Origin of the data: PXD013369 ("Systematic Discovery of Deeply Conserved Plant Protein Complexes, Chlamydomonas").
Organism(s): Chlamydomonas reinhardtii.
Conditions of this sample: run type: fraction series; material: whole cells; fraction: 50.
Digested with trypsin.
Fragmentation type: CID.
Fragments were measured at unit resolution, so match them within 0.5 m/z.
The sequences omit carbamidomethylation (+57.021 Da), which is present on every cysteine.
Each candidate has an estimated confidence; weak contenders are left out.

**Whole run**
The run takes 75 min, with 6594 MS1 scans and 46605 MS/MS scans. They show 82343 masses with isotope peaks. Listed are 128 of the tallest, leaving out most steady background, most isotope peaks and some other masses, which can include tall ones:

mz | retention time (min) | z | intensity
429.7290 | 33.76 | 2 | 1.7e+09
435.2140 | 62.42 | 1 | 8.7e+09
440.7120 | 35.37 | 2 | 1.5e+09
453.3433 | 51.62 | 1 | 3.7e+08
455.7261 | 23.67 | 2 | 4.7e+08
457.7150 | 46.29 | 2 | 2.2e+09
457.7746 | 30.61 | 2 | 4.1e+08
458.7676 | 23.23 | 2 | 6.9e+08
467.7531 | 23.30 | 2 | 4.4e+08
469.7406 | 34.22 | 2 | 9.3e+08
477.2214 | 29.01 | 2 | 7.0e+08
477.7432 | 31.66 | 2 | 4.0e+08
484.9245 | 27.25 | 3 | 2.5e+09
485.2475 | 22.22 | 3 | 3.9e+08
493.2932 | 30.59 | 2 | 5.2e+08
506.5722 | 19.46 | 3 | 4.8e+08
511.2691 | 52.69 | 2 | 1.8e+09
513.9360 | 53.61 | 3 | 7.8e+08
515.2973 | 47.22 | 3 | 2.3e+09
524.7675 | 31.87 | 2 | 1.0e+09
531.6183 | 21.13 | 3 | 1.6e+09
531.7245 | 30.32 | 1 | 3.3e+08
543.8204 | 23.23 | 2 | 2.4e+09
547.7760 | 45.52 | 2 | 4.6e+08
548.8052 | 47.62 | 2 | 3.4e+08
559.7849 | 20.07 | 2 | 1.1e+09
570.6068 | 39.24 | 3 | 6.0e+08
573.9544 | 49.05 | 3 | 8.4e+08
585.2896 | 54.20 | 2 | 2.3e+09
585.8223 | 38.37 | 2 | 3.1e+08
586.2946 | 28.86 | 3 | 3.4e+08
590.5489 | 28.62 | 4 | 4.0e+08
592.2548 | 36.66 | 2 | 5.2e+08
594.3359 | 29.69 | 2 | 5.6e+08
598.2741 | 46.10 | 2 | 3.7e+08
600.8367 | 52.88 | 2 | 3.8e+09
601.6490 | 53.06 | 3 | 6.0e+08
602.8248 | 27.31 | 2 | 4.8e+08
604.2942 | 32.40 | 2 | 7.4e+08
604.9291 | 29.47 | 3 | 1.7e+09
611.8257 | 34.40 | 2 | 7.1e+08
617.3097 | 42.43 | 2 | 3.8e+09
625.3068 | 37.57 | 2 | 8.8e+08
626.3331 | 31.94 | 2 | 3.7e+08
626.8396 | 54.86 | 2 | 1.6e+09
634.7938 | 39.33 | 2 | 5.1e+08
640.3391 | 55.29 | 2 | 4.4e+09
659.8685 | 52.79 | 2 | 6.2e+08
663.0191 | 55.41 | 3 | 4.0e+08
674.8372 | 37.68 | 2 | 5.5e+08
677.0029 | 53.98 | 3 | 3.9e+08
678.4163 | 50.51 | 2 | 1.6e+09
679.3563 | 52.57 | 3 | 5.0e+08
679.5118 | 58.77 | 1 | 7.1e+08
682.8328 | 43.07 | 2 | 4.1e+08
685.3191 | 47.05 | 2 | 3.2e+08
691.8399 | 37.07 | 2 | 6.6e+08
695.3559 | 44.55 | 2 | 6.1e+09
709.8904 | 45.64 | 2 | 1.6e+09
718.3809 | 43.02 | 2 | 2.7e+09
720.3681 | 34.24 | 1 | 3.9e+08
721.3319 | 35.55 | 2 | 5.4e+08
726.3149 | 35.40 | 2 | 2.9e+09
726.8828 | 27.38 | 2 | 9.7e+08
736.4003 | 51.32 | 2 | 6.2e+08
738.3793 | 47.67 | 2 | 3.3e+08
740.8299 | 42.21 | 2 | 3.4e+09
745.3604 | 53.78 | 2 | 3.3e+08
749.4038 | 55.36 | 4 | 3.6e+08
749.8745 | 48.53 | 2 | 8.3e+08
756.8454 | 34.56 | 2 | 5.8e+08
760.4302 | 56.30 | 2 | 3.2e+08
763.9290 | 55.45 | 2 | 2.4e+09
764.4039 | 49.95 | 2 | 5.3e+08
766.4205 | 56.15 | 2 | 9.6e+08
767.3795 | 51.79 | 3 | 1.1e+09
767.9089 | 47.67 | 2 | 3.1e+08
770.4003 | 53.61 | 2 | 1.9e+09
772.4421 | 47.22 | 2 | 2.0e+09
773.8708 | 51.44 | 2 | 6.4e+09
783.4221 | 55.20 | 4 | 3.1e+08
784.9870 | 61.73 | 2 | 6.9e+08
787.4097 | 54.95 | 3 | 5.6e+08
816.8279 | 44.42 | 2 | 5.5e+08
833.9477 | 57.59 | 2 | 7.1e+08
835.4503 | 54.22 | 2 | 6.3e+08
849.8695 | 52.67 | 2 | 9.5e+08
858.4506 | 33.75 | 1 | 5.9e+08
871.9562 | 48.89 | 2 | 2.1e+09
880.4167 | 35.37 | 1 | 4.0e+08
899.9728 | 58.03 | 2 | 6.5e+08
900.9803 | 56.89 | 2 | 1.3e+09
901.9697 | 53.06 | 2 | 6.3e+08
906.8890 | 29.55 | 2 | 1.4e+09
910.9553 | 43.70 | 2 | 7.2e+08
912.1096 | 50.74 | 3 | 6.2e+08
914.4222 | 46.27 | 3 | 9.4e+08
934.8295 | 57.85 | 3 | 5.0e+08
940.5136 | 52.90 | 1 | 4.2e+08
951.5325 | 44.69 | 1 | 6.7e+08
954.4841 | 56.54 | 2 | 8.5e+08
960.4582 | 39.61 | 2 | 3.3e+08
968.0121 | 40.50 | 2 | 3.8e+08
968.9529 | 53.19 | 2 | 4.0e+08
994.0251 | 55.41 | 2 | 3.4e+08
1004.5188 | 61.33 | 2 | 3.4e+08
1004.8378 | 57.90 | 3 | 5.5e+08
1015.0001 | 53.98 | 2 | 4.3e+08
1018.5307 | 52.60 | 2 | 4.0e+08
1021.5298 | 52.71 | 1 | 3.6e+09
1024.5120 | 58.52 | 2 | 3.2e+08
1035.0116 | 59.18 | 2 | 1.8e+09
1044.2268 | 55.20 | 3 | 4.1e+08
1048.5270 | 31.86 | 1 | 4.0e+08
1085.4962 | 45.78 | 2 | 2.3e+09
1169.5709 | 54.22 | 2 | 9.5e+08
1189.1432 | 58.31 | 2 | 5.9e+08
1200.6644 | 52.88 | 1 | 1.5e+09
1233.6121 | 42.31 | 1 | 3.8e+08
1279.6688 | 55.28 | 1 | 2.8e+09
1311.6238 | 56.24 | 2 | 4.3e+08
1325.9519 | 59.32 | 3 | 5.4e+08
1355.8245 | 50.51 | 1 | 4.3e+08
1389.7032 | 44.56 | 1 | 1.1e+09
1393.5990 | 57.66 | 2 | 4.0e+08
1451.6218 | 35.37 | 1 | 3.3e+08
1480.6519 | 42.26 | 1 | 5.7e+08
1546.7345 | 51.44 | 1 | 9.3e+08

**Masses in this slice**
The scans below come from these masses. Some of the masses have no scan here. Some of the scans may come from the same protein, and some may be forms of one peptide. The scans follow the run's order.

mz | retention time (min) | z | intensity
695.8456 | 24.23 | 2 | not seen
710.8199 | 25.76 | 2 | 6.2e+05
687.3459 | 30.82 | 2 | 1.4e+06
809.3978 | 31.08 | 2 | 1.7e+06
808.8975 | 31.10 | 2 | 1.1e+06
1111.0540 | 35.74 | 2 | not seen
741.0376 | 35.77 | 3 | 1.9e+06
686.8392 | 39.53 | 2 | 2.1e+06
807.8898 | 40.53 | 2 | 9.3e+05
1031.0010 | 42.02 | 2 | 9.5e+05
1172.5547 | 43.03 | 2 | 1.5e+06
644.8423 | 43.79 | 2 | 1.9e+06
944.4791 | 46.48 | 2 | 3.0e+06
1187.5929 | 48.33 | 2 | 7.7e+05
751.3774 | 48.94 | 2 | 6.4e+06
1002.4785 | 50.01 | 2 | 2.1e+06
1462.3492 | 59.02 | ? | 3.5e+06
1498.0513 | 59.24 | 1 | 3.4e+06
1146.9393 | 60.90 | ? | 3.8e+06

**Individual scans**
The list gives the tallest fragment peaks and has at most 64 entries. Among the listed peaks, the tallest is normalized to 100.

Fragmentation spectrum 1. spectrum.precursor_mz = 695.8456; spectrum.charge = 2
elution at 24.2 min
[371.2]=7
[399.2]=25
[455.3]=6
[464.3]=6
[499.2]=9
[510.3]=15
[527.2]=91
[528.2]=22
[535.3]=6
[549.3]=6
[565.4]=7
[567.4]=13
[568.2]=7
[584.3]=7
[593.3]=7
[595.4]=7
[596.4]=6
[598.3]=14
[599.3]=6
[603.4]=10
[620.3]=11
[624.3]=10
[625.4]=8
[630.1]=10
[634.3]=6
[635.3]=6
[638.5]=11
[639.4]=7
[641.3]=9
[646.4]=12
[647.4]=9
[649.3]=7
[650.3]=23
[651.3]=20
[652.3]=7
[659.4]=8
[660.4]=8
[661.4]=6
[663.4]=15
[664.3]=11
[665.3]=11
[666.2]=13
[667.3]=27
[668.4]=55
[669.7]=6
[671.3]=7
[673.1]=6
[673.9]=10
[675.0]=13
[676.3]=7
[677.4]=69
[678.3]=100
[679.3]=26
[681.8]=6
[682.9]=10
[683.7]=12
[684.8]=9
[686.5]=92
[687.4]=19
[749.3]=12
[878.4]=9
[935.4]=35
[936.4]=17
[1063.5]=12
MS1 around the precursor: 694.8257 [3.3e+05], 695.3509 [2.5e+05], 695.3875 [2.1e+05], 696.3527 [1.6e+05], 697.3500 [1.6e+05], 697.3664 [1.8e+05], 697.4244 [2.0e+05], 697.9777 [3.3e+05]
Candidate peptides:
1. LAAAQGEVDAAAM(+15.99)R via the M+1 peak: secure
From: GRIP domain-containing protein (CHLRE_05g236050v5, A0A2K3DSS4)
Annotated peaks:
464.3: y4
535.3: y5
650.3: y6
749.3: y7
878.4: y8
935.4: y9
1063.5: y10
603.4: y12^2
455.3: b5
641.3: b7
624.3: b7-NH3
686.5: precursor-H2O^2
936.4: y9+i

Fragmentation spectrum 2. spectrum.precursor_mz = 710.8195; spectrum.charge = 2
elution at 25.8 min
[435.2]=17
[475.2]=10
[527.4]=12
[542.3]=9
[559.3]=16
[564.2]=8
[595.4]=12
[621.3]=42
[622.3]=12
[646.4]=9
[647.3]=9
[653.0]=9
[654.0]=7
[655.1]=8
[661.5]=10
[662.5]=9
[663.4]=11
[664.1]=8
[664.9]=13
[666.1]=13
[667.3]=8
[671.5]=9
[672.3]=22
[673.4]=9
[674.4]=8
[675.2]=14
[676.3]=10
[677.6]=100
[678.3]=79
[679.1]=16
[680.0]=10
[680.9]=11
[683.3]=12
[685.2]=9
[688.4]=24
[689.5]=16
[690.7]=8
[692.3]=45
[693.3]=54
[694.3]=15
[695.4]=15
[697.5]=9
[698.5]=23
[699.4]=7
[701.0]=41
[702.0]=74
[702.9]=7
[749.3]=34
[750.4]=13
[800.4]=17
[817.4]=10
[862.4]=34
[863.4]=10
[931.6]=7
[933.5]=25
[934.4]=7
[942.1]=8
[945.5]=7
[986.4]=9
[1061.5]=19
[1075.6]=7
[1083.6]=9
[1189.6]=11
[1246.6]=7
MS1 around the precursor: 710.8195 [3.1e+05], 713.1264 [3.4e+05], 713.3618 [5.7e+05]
Candidate peptides:
1. CAQQALQGEMER: secure
From: GRIP domain-containing protein (CHLRE_05g236050v5, A0A2K3DSS4)
Annotated peaks:
435.2: y3
564.2: y4
621.3: y5
749.3: y6
862.4: y7
933.5: y8
1061.5: y9
1189.6: y10
595.4: y10^2
559.3: b5
672.3: b6
800.4: b7
986.4: b9
1246.6: b11
542.3: b5-NH3
702.0: precursor-H2O^2
622.3: y5+i
673.4: b6+i
750.4: y6+i
863.4: y7+i
934.4: y8+i

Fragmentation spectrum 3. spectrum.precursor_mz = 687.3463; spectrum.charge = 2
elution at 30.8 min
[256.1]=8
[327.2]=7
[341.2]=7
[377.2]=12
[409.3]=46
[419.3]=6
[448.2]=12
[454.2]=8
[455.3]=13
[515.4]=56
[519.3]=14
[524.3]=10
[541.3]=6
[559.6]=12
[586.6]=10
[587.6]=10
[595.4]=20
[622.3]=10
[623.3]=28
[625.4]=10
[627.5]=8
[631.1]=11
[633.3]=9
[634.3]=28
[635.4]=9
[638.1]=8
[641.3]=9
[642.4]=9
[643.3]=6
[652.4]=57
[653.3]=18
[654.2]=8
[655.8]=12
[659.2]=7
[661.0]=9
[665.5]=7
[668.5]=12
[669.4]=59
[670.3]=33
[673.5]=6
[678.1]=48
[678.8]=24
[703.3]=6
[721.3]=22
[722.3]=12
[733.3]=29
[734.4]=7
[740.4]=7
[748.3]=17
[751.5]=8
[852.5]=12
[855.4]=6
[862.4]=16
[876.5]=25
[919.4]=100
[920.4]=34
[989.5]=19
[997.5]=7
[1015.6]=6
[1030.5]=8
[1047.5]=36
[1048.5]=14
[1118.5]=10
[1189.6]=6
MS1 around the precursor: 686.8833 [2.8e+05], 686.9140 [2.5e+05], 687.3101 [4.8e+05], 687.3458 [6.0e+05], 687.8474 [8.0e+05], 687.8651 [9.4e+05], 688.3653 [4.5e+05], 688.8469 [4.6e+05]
Candidate peptides:
1. LAAAQGEVDAAAMR: secure
From: GRIP domain-containing protein (CHLRE_05g236050v5, A0A2K3DSS4)
Annotated peaks:
377.2: y3
448.2: y4
519.3: y5
634.3: y6
733.3: y7
862.4: y8
919.4: y9
1047.5: y10
524.3: y10^2
1118.5: y11
1189.6: y12
595.4: y12^2
631.1: y13^2
256.1: b3
327.2: b4
455.3: b5
641.3: b7
740.4: b8
855.4: b9
997.5: b11
1030.5: y10-NH3
515.4: y10-H2O^2
623.3: b7-H2O
678.1: precursor-H2O^2
635.4: y6+i
734.4: y7+i
920.4: y9+i
1048.5: y10+i

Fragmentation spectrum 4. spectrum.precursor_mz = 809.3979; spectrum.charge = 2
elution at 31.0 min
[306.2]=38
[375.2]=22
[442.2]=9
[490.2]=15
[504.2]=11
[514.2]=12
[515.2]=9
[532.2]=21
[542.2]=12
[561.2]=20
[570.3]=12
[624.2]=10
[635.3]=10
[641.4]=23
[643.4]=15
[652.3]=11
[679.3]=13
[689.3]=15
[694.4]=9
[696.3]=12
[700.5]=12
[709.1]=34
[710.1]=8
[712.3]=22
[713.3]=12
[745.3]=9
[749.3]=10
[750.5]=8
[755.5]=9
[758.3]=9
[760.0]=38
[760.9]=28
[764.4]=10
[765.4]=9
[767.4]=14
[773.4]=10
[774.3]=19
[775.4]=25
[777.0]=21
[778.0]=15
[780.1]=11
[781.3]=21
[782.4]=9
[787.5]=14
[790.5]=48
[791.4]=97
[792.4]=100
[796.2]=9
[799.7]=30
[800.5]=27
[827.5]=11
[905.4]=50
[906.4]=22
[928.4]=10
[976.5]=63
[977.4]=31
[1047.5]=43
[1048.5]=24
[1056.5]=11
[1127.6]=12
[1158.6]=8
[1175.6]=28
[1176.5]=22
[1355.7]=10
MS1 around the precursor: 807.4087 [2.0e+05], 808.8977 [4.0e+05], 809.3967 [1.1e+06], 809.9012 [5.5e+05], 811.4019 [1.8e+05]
Candidate peptides:
1. AELQQAADTQADLSR via the M+1 peak: secure
From: GRIP domain-containing protein (CHLRE_05g236050v5, A0A2K3DSS4)
Annotated peaks:
375.2: y3
490.2: y4
561.2: y5
689.3: y6
790.5: y7
905.4: y8
976.5: y9
1047.5: y10
1175.6: y11
652.3: y12^2
709.1: y13^2
442.2: b4
570.3: b5
641.4: b6
712.3: b7
827.5: b8
928.4: b9
1056.5: b10
1127.6: b11
1355.7: b13
624.2: b6-NH3
694.4: b7-H2O
542.2: a5
773.4: y14^2 or y7-NH3
799.7: precursor-H2O^2
713.3: b7+i
906.4: y8+i
977.4: y9+i
1048.5: y10+i
1176.5: y11+i

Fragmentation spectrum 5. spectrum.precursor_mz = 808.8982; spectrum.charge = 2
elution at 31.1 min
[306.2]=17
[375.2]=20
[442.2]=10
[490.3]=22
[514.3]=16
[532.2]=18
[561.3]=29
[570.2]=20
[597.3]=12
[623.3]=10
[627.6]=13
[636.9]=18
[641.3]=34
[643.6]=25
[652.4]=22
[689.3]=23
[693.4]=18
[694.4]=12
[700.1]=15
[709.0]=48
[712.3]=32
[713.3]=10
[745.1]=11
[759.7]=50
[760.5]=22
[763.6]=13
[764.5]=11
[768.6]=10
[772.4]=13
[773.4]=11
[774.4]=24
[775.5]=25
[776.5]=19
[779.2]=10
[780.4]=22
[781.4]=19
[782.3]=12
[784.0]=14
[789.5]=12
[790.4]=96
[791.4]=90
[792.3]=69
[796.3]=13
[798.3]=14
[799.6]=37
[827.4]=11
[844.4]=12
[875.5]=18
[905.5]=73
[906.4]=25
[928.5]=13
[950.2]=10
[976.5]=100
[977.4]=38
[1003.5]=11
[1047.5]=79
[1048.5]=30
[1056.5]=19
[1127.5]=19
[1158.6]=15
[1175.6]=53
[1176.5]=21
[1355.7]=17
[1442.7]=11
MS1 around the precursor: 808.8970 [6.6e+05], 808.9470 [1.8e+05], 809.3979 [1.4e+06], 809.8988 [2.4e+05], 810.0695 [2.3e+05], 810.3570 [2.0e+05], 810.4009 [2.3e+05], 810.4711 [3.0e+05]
Candidate peptides:
1. AELQQAADTQADLSR: secure
From: GRIP domain-containing protein (CHLRE_05g236050v5, A0A2K3DSS4)
Annotated peaks:
375.2: y3
490.3: y4
561.3: y5
689.3: y6
790.4: y7
905.5: y8
976.5: y9
1047.5: y10
1175.6: y11
652.4: y12^2
709.0: y13^2
442.2: b4
570.2: b5
641.3: b6
712.3: b7
827.4: b8
928.5: b9
1056.5: b10
1127.5: b11
1355.7: b13
1442.7: b14
772.4: y7-H2O
1158.6: y11-NH3
623.3: b6-H2O
799.6: precursor-H2O^2
713.3: b7+i
906.4: y8+i
977.4: y9+i
1048.5: y10+i
1176.5: y11+i

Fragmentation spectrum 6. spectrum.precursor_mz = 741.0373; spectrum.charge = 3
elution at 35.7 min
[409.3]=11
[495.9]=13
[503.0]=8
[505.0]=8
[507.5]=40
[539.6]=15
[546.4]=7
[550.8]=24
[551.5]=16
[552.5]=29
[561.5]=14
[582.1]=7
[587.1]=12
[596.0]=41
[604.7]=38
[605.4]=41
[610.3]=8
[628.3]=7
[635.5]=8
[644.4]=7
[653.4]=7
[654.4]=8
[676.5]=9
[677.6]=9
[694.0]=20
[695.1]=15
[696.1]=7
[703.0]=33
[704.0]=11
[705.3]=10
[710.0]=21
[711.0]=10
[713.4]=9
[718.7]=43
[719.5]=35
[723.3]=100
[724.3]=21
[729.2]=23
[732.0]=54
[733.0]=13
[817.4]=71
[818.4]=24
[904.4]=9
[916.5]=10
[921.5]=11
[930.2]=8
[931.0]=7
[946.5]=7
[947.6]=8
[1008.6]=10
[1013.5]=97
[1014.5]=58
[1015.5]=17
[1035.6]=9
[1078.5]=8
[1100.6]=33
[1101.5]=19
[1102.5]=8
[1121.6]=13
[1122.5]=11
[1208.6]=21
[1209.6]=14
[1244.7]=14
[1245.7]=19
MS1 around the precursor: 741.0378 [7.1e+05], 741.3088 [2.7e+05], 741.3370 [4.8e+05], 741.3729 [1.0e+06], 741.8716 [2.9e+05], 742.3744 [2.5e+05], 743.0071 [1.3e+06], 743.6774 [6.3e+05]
Candidate peptides:
1. VGAAGHVEEASLSPVPEEVSEK: probable
From: GRIP domain-containing protein (CHLRE_05g236050v5, A0A2K3DSS4)
Annotated peaks:
817.4: y7
409.3: y7^2
916.5: y8
1013.5: y9
507.5: y9^2
1100.6: y10
550.8: y10^2
921.5: b10
1008.6: b11
505.0: b11^2
1121.6: b12
561.5: b12^2
1208.6: b13
604.7: b13^2
653.4: b14^2
703.0: b15^2
930.2: b19^2
495.9: b11-H2O^2
552.5: b12-H2O^2
596.0: b13-H2O^2
644.4: b14-H2O^2
694.0: b15-H2O^2
818.4: y7+i
1014.5: y9+i
1101.5: y10+i
1122.5: b12+i
1209.6: b13+i

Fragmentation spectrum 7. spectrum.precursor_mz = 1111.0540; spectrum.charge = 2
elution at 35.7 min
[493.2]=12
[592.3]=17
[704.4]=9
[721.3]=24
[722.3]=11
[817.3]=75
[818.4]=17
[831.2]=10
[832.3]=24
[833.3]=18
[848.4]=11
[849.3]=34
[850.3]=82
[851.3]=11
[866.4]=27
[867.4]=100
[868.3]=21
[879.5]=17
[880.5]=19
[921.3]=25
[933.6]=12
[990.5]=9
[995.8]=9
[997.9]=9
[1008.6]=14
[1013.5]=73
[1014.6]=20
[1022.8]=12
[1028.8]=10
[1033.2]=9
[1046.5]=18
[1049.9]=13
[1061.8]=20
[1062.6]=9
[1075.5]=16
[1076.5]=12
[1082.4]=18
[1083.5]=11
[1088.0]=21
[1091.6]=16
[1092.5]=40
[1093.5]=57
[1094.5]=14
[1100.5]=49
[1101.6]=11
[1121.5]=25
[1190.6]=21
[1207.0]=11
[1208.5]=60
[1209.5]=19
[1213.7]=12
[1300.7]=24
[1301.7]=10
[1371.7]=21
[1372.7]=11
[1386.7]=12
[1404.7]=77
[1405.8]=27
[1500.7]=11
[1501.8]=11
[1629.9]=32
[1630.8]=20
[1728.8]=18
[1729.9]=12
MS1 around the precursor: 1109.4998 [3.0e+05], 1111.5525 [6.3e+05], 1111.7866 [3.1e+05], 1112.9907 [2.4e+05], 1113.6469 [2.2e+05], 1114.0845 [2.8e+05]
Same neutral mass as scan 6, in a different charge state and at about the same time. Recurring here: that scan's b10, b11, b12, b13, y7, y9 and y10.
Candidate peptides:
1. VGAAGHVEEASLSPVPEEVSEK: secure
From: GRIP domain-containing protein (CHLRE_05g236050v5, A0A2K3DSS4)
Annotated peaks:
817.3: y7
1013.5: y9
1100.5: y10
1213.7: y11
1300.7: y12
1371.7: y13
1500.7: y14
1629.9: y15
1728.8: y16
933.6: y17^2
1033.2: y20^2
1061.8: y21^2
493.2: b6
592.3: b7
721.3: b8
850.3: b9
921.3: b10
1008.6: b11
1121.5: b12
1208.5: b13
1404.7: b15
880.5: b18^2
832.3: b9-H2O
990.5: b11-H2O
1190.6: b13-H2O
1386.7: b15-H2O
722.3: b8+i
818.4: y7+i
851.3: b9+i
1014.6: y9+i
1101.6: y10+i
1209.5: b13+i
1301.7: y12+i
1372.7: y13+i
1405.8: b15+i
1729.9: y16+i

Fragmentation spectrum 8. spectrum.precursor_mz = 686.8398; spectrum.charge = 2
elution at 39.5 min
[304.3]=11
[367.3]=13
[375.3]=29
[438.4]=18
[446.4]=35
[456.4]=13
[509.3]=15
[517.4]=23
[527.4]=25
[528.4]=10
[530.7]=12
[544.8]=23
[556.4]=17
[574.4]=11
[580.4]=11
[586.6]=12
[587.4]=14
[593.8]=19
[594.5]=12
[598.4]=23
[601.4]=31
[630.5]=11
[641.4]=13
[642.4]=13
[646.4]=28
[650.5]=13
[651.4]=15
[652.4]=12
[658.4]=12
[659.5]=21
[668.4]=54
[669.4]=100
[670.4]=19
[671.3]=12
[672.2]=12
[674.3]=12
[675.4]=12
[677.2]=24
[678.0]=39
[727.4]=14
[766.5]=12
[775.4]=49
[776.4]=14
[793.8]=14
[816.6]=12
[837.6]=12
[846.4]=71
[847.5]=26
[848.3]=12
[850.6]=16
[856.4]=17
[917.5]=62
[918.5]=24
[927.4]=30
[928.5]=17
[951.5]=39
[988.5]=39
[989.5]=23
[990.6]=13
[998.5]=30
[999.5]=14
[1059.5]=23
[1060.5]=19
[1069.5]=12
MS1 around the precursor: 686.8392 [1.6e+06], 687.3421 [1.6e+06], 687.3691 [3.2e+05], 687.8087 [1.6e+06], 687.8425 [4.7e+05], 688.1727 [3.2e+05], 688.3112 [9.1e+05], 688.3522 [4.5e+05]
Candidate peptides:
1. EALAAAAEEAAAER: secure
From: GRIP domain-containing protein (CHLRE_05g236050v5, A0A2K3DSS4)
Annotated peaks:
304.3: y2
375.3: y3
446.4: y4
517.4: y5
646.4: y6
775.4: y7
846.4: y8
917.5: y9
988.5: y10
1059.5: y11
456.4: b5
527.4: b6
598.4: b7
727.4: b8
856.4: b9
927.4: b10
998.5: b11
1069.5: b12
367.3: b4-H2O
438.4: b5-H2O
509.3: b6-H2O
580.4: b7-H2O
678.0: precursor-H2O^2
528.4: b6+i
776.4: y7+i
847.5: y8+i
918.5: y9+i
928.5: b10+i
989.5: y10+i
999.5: b11+i
1060.5: y11+i

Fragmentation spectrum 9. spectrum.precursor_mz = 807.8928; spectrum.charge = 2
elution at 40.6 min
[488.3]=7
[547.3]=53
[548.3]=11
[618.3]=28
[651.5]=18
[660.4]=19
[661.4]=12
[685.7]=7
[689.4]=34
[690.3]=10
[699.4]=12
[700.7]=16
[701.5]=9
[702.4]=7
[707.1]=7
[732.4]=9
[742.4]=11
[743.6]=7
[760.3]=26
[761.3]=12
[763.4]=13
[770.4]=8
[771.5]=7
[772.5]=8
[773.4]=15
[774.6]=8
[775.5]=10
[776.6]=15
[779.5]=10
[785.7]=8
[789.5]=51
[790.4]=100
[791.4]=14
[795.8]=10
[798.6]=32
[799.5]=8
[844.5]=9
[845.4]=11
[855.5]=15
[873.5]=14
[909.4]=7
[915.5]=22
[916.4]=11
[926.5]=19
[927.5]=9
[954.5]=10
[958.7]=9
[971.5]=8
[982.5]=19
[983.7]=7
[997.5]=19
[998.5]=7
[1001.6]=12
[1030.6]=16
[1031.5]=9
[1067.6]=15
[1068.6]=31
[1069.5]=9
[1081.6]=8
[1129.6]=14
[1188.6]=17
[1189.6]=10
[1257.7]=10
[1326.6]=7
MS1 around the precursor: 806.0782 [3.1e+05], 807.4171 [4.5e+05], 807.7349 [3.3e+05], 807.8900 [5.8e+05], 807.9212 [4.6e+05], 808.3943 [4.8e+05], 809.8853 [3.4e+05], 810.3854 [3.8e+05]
Candidate peptides:
1. DELQQQLAAADEQR: secure
From: GRIP domain-containing protein (CHLRE_05g236050v5, A0A2K3DSS4)
Annotated peaks:
547.3: y4
618.3: y5
689.4: y6
760.3: y7
873.5: y8
1001.6: y9
1129.6: y10
1257.7: y11
855.5: b7
926.5: b8
997.5: b9
1068.6: b10
909.4: b8-NH3
742.4: b6 or y7-H2O
798.6: precursor-H2O^2
548.3: y4+i
690.3: y6+i
761.3: y7+i
927.5: b8+i
998.5: b9+i
1069.5: b10+i

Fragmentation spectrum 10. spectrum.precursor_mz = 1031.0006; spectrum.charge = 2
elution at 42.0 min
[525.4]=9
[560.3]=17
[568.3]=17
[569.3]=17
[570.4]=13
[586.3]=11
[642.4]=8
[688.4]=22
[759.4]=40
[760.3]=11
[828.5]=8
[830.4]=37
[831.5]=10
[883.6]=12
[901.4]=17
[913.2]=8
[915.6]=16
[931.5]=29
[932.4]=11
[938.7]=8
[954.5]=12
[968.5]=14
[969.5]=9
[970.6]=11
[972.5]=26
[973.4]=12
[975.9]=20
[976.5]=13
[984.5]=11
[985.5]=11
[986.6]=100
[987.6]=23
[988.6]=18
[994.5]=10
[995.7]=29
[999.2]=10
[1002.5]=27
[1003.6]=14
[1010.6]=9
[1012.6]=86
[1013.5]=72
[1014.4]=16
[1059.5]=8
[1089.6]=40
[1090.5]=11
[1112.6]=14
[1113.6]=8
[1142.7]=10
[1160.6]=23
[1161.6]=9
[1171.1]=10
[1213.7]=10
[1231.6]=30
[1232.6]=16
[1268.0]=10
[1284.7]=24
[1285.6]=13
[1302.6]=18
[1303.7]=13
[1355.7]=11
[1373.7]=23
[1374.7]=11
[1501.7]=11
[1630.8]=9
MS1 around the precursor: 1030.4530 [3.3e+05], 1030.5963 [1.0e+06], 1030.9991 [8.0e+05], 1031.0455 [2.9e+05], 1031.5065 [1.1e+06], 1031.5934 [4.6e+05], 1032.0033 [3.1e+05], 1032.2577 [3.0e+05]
Candidate peptides:
1. SSSAAAAAAAAAASATAAQEQQR: secure
From: GRIP domain-containing protein (CHLRE_05g236050v5, A0A2K3DSS4)
Annotated peaks:
560.3: y4
931.5: y8
1002.5: y9
1089.6: y10
1160.6: y11
901.4: b12
972.5: b13
1059.5: b14
1501.7: b19
1630.8: b20
984.5: y9-H2O
954.5: b13-H2O
1112.6: b15-H2O
688.4: y5 or b9
759.4: y6 or b10
830.4: y7 or b11
1213.7: b16-H2O or y12-H2O
1231.6: y12 or b16
1284.7: b17-H2O or y13-H2O
1302.6: y13 or b17
1355.7: b18-H2O or y14-H2O
1373.7: y14 or b18
932.4: y8+i
973.4: b13+i
1003.6: y9+i
1090.5: y10+i
1113.6: b15-H2O+i
1161.6: y11+i

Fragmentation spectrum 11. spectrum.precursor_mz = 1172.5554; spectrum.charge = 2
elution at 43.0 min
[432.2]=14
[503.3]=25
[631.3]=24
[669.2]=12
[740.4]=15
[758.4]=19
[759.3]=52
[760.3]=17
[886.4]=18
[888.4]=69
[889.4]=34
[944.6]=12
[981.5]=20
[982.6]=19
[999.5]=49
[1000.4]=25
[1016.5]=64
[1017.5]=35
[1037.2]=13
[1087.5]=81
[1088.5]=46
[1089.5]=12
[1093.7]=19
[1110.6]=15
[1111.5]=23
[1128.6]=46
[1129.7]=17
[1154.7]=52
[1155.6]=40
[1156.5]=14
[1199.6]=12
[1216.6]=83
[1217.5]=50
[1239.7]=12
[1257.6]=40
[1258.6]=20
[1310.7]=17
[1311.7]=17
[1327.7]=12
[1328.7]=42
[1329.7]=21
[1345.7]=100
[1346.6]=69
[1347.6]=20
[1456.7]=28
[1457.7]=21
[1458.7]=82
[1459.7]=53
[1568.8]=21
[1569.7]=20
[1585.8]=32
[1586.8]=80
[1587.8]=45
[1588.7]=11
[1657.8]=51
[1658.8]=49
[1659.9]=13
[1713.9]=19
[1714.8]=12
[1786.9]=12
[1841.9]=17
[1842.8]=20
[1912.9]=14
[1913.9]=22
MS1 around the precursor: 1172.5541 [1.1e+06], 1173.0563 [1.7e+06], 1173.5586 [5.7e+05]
Candidate peptides:
1. SALADTQAQLEEAQEQQAEGAR: secure
From: GRIP domain-containing protein (CHLRE_05g236050v5, A0A2K3DSS4)
Annotated peaks:
432.2: y4
503.3: y5
631.3: y6
759.3: y7
888.4: y8
1016.5: y9
1087.5: y10
1216.6: y11
1345.7: y12
1458.7: y13
1586.8: y14
1657.8: y15
1037.2: y19^2
1093.7: y20^2
758.4: b8
886.4: b9
999.5: b10
1128.6: b11
1257.6: b12
1328.7: b13
1456.7: b14
1585.8: b15
1713.9: b16
1841.9: b17
1912.9: b18
1199.6: y11-NH3
1327.7: y12-H2O
740.4: b8-H2O
981.5: b10-H2O
1110.6: b11-H2O
1111.5: b11-NH3
1239.7: b12-H2O
1310.7: b13-H2O
1568.8: y14-H2O or b15-NH3
760.3: y7+i
889.4: y8+i
1000.4: b10+i
1017.5: y9+i
1088.5: y10+i
1129.7: b11+i
1217.5: y11+i
1258.6: b12+i
1329.7: b13+i
1346.6: y12+i
1457.7: b14+i
1459.7: y13+i
1587.8: y14+i
1658.8: y15+i
1714.8: b16+i
1842.8: b17+i

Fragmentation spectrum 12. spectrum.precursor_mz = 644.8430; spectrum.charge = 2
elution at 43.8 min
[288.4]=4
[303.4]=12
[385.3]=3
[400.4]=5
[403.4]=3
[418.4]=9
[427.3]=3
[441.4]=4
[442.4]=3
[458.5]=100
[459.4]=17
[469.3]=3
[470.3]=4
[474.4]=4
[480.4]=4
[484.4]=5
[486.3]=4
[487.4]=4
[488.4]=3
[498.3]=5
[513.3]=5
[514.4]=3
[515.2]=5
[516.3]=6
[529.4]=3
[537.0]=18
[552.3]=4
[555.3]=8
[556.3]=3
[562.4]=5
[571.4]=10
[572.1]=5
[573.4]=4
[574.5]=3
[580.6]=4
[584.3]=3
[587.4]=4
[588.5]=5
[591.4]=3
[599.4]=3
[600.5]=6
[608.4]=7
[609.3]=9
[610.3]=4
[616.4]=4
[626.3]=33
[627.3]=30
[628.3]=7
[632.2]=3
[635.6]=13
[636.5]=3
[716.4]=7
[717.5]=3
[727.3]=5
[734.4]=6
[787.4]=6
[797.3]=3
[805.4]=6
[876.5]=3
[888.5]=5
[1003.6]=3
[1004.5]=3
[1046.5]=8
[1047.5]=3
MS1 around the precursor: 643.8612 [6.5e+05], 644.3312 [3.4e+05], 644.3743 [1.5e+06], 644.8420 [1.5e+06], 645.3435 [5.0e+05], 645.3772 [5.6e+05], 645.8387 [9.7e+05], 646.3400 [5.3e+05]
Candidate peptides:
1. LESATAELADLR: secure
From: GRIP domain-containing protein (CHLRE_05g236050v5, A0A2K3DSS4)
Annotated peaks:
587.4: y5
716.4: y6
888.5: y8
1046.5: y10
573.4: b6
484.4: b5-H2O
555.3: b6-H2O
635.6: precursor-H2O^2
556.3: b6-H2O+i
717.5: y6+i
1047.5: y10+i

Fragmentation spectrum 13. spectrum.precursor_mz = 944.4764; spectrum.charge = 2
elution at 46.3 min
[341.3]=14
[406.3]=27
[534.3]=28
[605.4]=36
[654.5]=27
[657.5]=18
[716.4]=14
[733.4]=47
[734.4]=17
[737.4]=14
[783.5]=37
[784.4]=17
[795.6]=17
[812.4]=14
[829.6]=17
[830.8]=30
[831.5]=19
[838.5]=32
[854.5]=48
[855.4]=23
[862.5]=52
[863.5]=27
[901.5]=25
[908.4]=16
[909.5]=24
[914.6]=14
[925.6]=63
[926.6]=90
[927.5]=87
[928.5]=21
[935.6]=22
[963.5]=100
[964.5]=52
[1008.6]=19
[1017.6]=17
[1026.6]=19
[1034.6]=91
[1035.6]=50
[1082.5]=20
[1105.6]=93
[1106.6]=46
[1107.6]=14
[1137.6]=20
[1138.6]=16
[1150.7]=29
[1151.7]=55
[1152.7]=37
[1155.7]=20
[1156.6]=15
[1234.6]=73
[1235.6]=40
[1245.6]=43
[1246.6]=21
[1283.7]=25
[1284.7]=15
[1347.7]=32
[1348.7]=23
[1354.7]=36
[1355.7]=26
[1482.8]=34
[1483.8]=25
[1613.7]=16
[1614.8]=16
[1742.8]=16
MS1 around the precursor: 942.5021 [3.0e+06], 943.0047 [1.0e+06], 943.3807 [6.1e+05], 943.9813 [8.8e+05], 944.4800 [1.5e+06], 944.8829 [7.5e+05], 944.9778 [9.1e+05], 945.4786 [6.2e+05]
Candidate peptides:
1. VLAEQLEAATEQAQMQK: secure
From: GRIP domain-containing protein (CHLRE_05g236050v5, A0A2K3DSS4)
Annotated peaks:
406.3: y3
534.3: y4
605.4: y5
733.4: y6
862.5: y7
963.5: y8
1034.6: y9
1105.6: y10
1234.6: y11
1347.7: y12
838.5: y15^2
654.5: b6
783.5: b7
854.5: b8
925.6: b9
1026.6: b10
1155.7: b11
1283.7: b12
1354.7: b13
1482.8: b14
1613.7: b15
716.4: y6-NH3
1017.6: y9-NH3
829.6: y15-H2O^2
1008.6: b10-H2O
1137.6: b11-H2O
935.6: precursor-H2O^2
734.4: y6+i
784.4: b7+i
855.4: b8+i
863.5: y7+i
964.5: y8+i
1035.6: y9+i
1106.6: y10+i
1156.6: b11+i
1235.6: y11+i
1284.7: b12+i
1348.7: y12+i
1355.7: b13+i
1483.8: b14+i
1614.8: b15+i

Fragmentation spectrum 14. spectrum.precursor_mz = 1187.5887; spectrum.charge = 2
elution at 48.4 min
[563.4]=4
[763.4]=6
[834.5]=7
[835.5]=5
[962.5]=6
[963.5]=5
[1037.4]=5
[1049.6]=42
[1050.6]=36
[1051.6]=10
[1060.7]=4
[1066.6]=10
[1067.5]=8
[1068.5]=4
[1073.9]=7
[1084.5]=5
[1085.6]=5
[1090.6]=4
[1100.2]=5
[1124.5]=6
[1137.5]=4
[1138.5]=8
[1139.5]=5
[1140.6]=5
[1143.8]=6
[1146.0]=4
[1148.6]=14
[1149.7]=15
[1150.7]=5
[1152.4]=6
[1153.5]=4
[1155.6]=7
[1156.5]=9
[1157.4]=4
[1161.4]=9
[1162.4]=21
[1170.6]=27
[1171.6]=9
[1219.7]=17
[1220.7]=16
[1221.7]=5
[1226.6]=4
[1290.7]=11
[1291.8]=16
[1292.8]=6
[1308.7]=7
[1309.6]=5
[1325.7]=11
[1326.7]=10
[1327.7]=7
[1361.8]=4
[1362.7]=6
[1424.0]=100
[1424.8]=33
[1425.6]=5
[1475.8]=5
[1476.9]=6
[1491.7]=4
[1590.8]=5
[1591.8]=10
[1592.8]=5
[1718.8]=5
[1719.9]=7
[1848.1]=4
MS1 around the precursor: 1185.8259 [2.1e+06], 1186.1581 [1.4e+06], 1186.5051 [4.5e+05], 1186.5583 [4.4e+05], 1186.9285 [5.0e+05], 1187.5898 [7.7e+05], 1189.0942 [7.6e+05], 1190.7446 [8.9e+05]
Candidate peptides:
1. EVADLQQDNAAAVSQASLLESSK: secure
From: GRIP domain-containing protein (CHLRE_05g236050v5, A0A2K3DSS4)
Annotated peaks:
563.4: y5
763.4: y7
834.5: y8
962.5: y9
1049.6: y10
1148.6: y11
1219.7: y12
1290.7: y13
1361.8: y14
1475.8: y15
1590.8: y16
1718.8: y17
1084.5: b10
1155.6: b11
1226.6: b12
1325.7: b13
1066.6: b10-H2O
1137.5: b11-H2O
1138.5: b11-NH3
1308.7: b13-NH3
1085.6: b10+i
1139.5: b11-NH3+i
1220.7: y12+i
1309.6: b13-NH3+i
1326.7: b13+i

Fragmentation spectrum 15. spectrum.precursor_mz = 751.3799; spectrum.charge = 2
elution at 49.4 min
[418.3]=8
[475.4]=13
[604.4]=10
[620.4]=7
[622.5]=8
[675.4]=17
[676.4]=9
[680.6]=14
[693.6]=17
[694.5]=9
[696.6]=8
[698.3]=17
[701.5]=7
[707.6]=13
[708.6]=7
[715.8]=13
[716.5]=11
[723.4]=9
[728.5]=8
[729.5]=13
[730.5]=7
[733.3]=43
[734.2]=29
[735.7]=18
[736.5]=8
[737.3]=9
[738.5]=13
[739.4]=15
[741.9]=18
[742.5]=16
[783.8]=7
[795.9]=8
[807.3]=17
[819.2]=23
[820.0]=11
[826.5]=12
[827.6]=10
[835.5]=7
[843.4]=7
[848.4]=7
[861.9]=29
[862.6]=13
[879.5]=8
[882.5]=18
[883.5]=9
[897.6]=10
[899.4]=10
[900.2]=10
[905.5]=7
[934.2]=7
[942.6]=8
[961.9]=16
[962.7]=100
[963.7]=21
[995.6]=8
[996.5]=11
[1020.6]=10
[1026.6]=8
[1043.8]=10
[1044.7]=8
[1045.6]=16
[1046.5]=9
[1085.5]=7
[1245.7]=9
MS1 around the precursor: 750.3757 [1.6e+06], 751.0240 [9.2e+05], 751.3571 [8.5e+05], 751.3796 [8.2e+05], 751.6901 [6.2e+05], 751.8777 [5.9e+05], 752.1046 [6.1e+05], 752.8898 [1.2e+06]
Candidate peptides:
1. DQLVADLAAETQAR via the M+1 peak: outside chance
2. DQ(+0.98)LVADLAAETQAR: outside chance
From: GRIP domain-containing protein (CHLRE_05g236050v5, A0A2K3DSS4), if the peptide is right
Annotated peaks, assuming the first:
475.4: y4
604.4: y5
675.4: y6
1045.6: y10
693.6: y13^2
826.5: b8
897.6: b9
1026.6: b10
620.4: y12-H2O^2
738.5: b7-NH3
879.5: b9-H2O
741.9: precursor-H2O^2
676.4: y6+i
1046.5: y10+i

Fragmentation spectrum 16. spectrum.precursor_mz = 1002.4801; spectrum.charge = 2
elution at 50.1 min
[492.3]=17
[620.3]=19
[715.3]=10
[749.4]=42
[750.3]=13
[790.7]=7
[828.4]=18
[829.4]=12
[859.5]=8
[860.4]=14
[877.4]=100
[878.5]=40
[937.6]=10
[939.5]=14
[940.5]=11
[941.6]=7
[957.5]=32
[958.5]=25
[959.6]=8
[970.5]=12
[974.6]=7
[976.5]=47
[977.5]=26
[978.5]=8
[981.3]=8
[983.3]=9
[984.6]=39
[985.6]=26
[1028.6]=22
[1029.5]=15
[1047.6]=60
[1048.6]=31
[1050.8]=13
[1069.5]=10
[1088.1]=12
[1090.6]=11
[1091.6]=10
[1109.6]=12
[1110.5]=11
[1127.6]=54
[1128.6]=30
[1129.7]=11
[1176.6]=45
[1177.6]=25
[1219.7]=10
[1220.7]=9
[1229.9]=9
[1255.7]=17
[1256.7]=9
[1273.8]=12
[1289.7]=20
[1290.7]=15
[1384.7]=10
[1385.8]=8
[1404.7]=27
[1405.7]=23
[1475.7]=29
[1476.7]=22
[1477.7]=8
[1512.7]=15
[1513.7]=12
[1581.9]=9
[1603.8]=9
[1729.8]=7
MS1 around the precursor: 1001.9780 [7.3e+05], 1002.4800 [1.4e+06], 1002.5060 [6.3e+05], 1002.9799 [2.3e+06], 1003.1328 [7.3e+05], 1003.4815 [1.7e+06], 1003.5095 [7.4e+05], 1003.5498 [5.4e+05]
Candidate peptides:
1. ATDLQADLEAVQEQSETR: secure
From: GRIP domain-containing protein (CHLRE_05g236050v5, A0A2K3DSS4)
Annotated peaks:
492.3: y4
620.3: y5
749.4: y6
877.4: y7
976.5: y8
1047.6: y9
1176.6: y10
1289.7: y11
1404.7: y12
1475.7: y13
1603.8: y14
715.3: b7
828.4: b8
957.5: b9
1028.6: b10
1127.6: b11
1255.7: b12
1384.7: b13
1512.7: b14
860.4: y7-NH3
939.5: b9-H2O
1109.6: b11-H2O
750.3: y6+i
829.4: b8+i
878.5: y7+i
977.5: y8+i
1048.6: y9+i
1128.6: b11+i
1177.6: y10+i
1256.7: b12+i
1290.7: y11+i
1385.8: b13+i
1405.7: y12+i
1476.7: y13+i
1513.7: b14+i

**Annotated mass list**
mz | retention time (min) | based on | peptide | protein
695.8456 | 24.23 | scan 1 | LAAAQGEVDAAAM(+15.99)R via the M+1 peak | GRIP domain-containing protein (A0A2K3DSS4)
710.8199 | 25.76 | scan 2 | CAQQALQGEMER | GRIP domain-containing protein (A0A2K3DSS4)
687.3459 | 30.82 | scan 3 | LAAAQGEVDAAAMR | GRIP domain-containing protein (A0A2K3DSS4)
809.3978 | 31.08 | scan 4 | AELQQAADTQADLSR via the M+1 peak | GRIP domain-containing protein (A0A2K3DSS4)
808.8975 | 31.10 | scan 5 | AELQQAADTQADLSR | GRIP domain-containing protein (A0A2K3DSS4)
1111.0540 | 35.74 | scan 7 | VGAAGHVEEASLSPVPEEVSEK | GRIP domain-containing protein (A0A2K3DSS4)
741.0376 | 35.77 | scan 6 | VGAAGHVEEASLSPVPEEVSEK | GRIP domain-containing protein (A0A2K3DSS4)
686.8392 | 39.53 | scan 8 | EALAAAAEEAAAER | GRIP domain-containing protein (A0A2K3DSS4)
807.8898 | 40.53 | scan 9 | DELQQQLAAADEQR | GRIP domain-containing protein (A0A2K3DSS4)
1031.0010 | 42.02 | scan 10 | SSSAAAAAAAAAASATAAQEQQR | GRIP domain-containing protein (A0A2K3DSS4)
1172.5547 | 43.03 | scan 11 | SALADTQAQLEEAQEQQAEGAR | GRIP domain-containing protein (A0A2K3DSS4)
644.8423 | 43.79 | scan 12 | LESATAELADLR | GRIP domain-containing protein (A0A2K3DSS4)
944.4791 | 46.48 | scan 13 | VLAEQLEAATEQAQMQK | GRIP domain-containing protein (A0A2K3DSS4)
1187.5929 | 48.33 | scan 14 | EVADLQQDNAAAVSQASLLESSK | GRIP domain-containing protein (A0A2K3DSS4)
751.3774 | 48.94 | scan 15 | DQLVADLAAETQAR via the M+1 peak (only a guess) | GRIP domain-containing protein (A0A2K3DSS4), if the peptide is right
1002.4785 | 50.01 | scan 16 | ATDLQADLEAVQEQSETR | GRIP domain-containing protein (A0A2K3DSS4)
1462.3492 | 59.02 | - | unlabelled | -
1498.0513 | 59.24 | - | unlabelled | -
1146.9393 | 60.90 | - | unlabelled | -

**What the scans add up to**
- Scans 1, 2, 3, 4, 5, 6, 7, 8, 9, 10, 11, 12, 13, 14 and 16: 12 peptides of GRIP domain-containing protein (CHLRE_05g236050v5, A0A2K3DSS4). These scans cover residues 1404-1421, 1434-1450, 1574-1595, 1843-1854, 2034-2048, 2083-2094, 2231-2253, 2548-2561, 2633-2654, 3004-3017, 3150-3163 and 3235-3257 of its 4754 residues. Scan 15 may belong here too.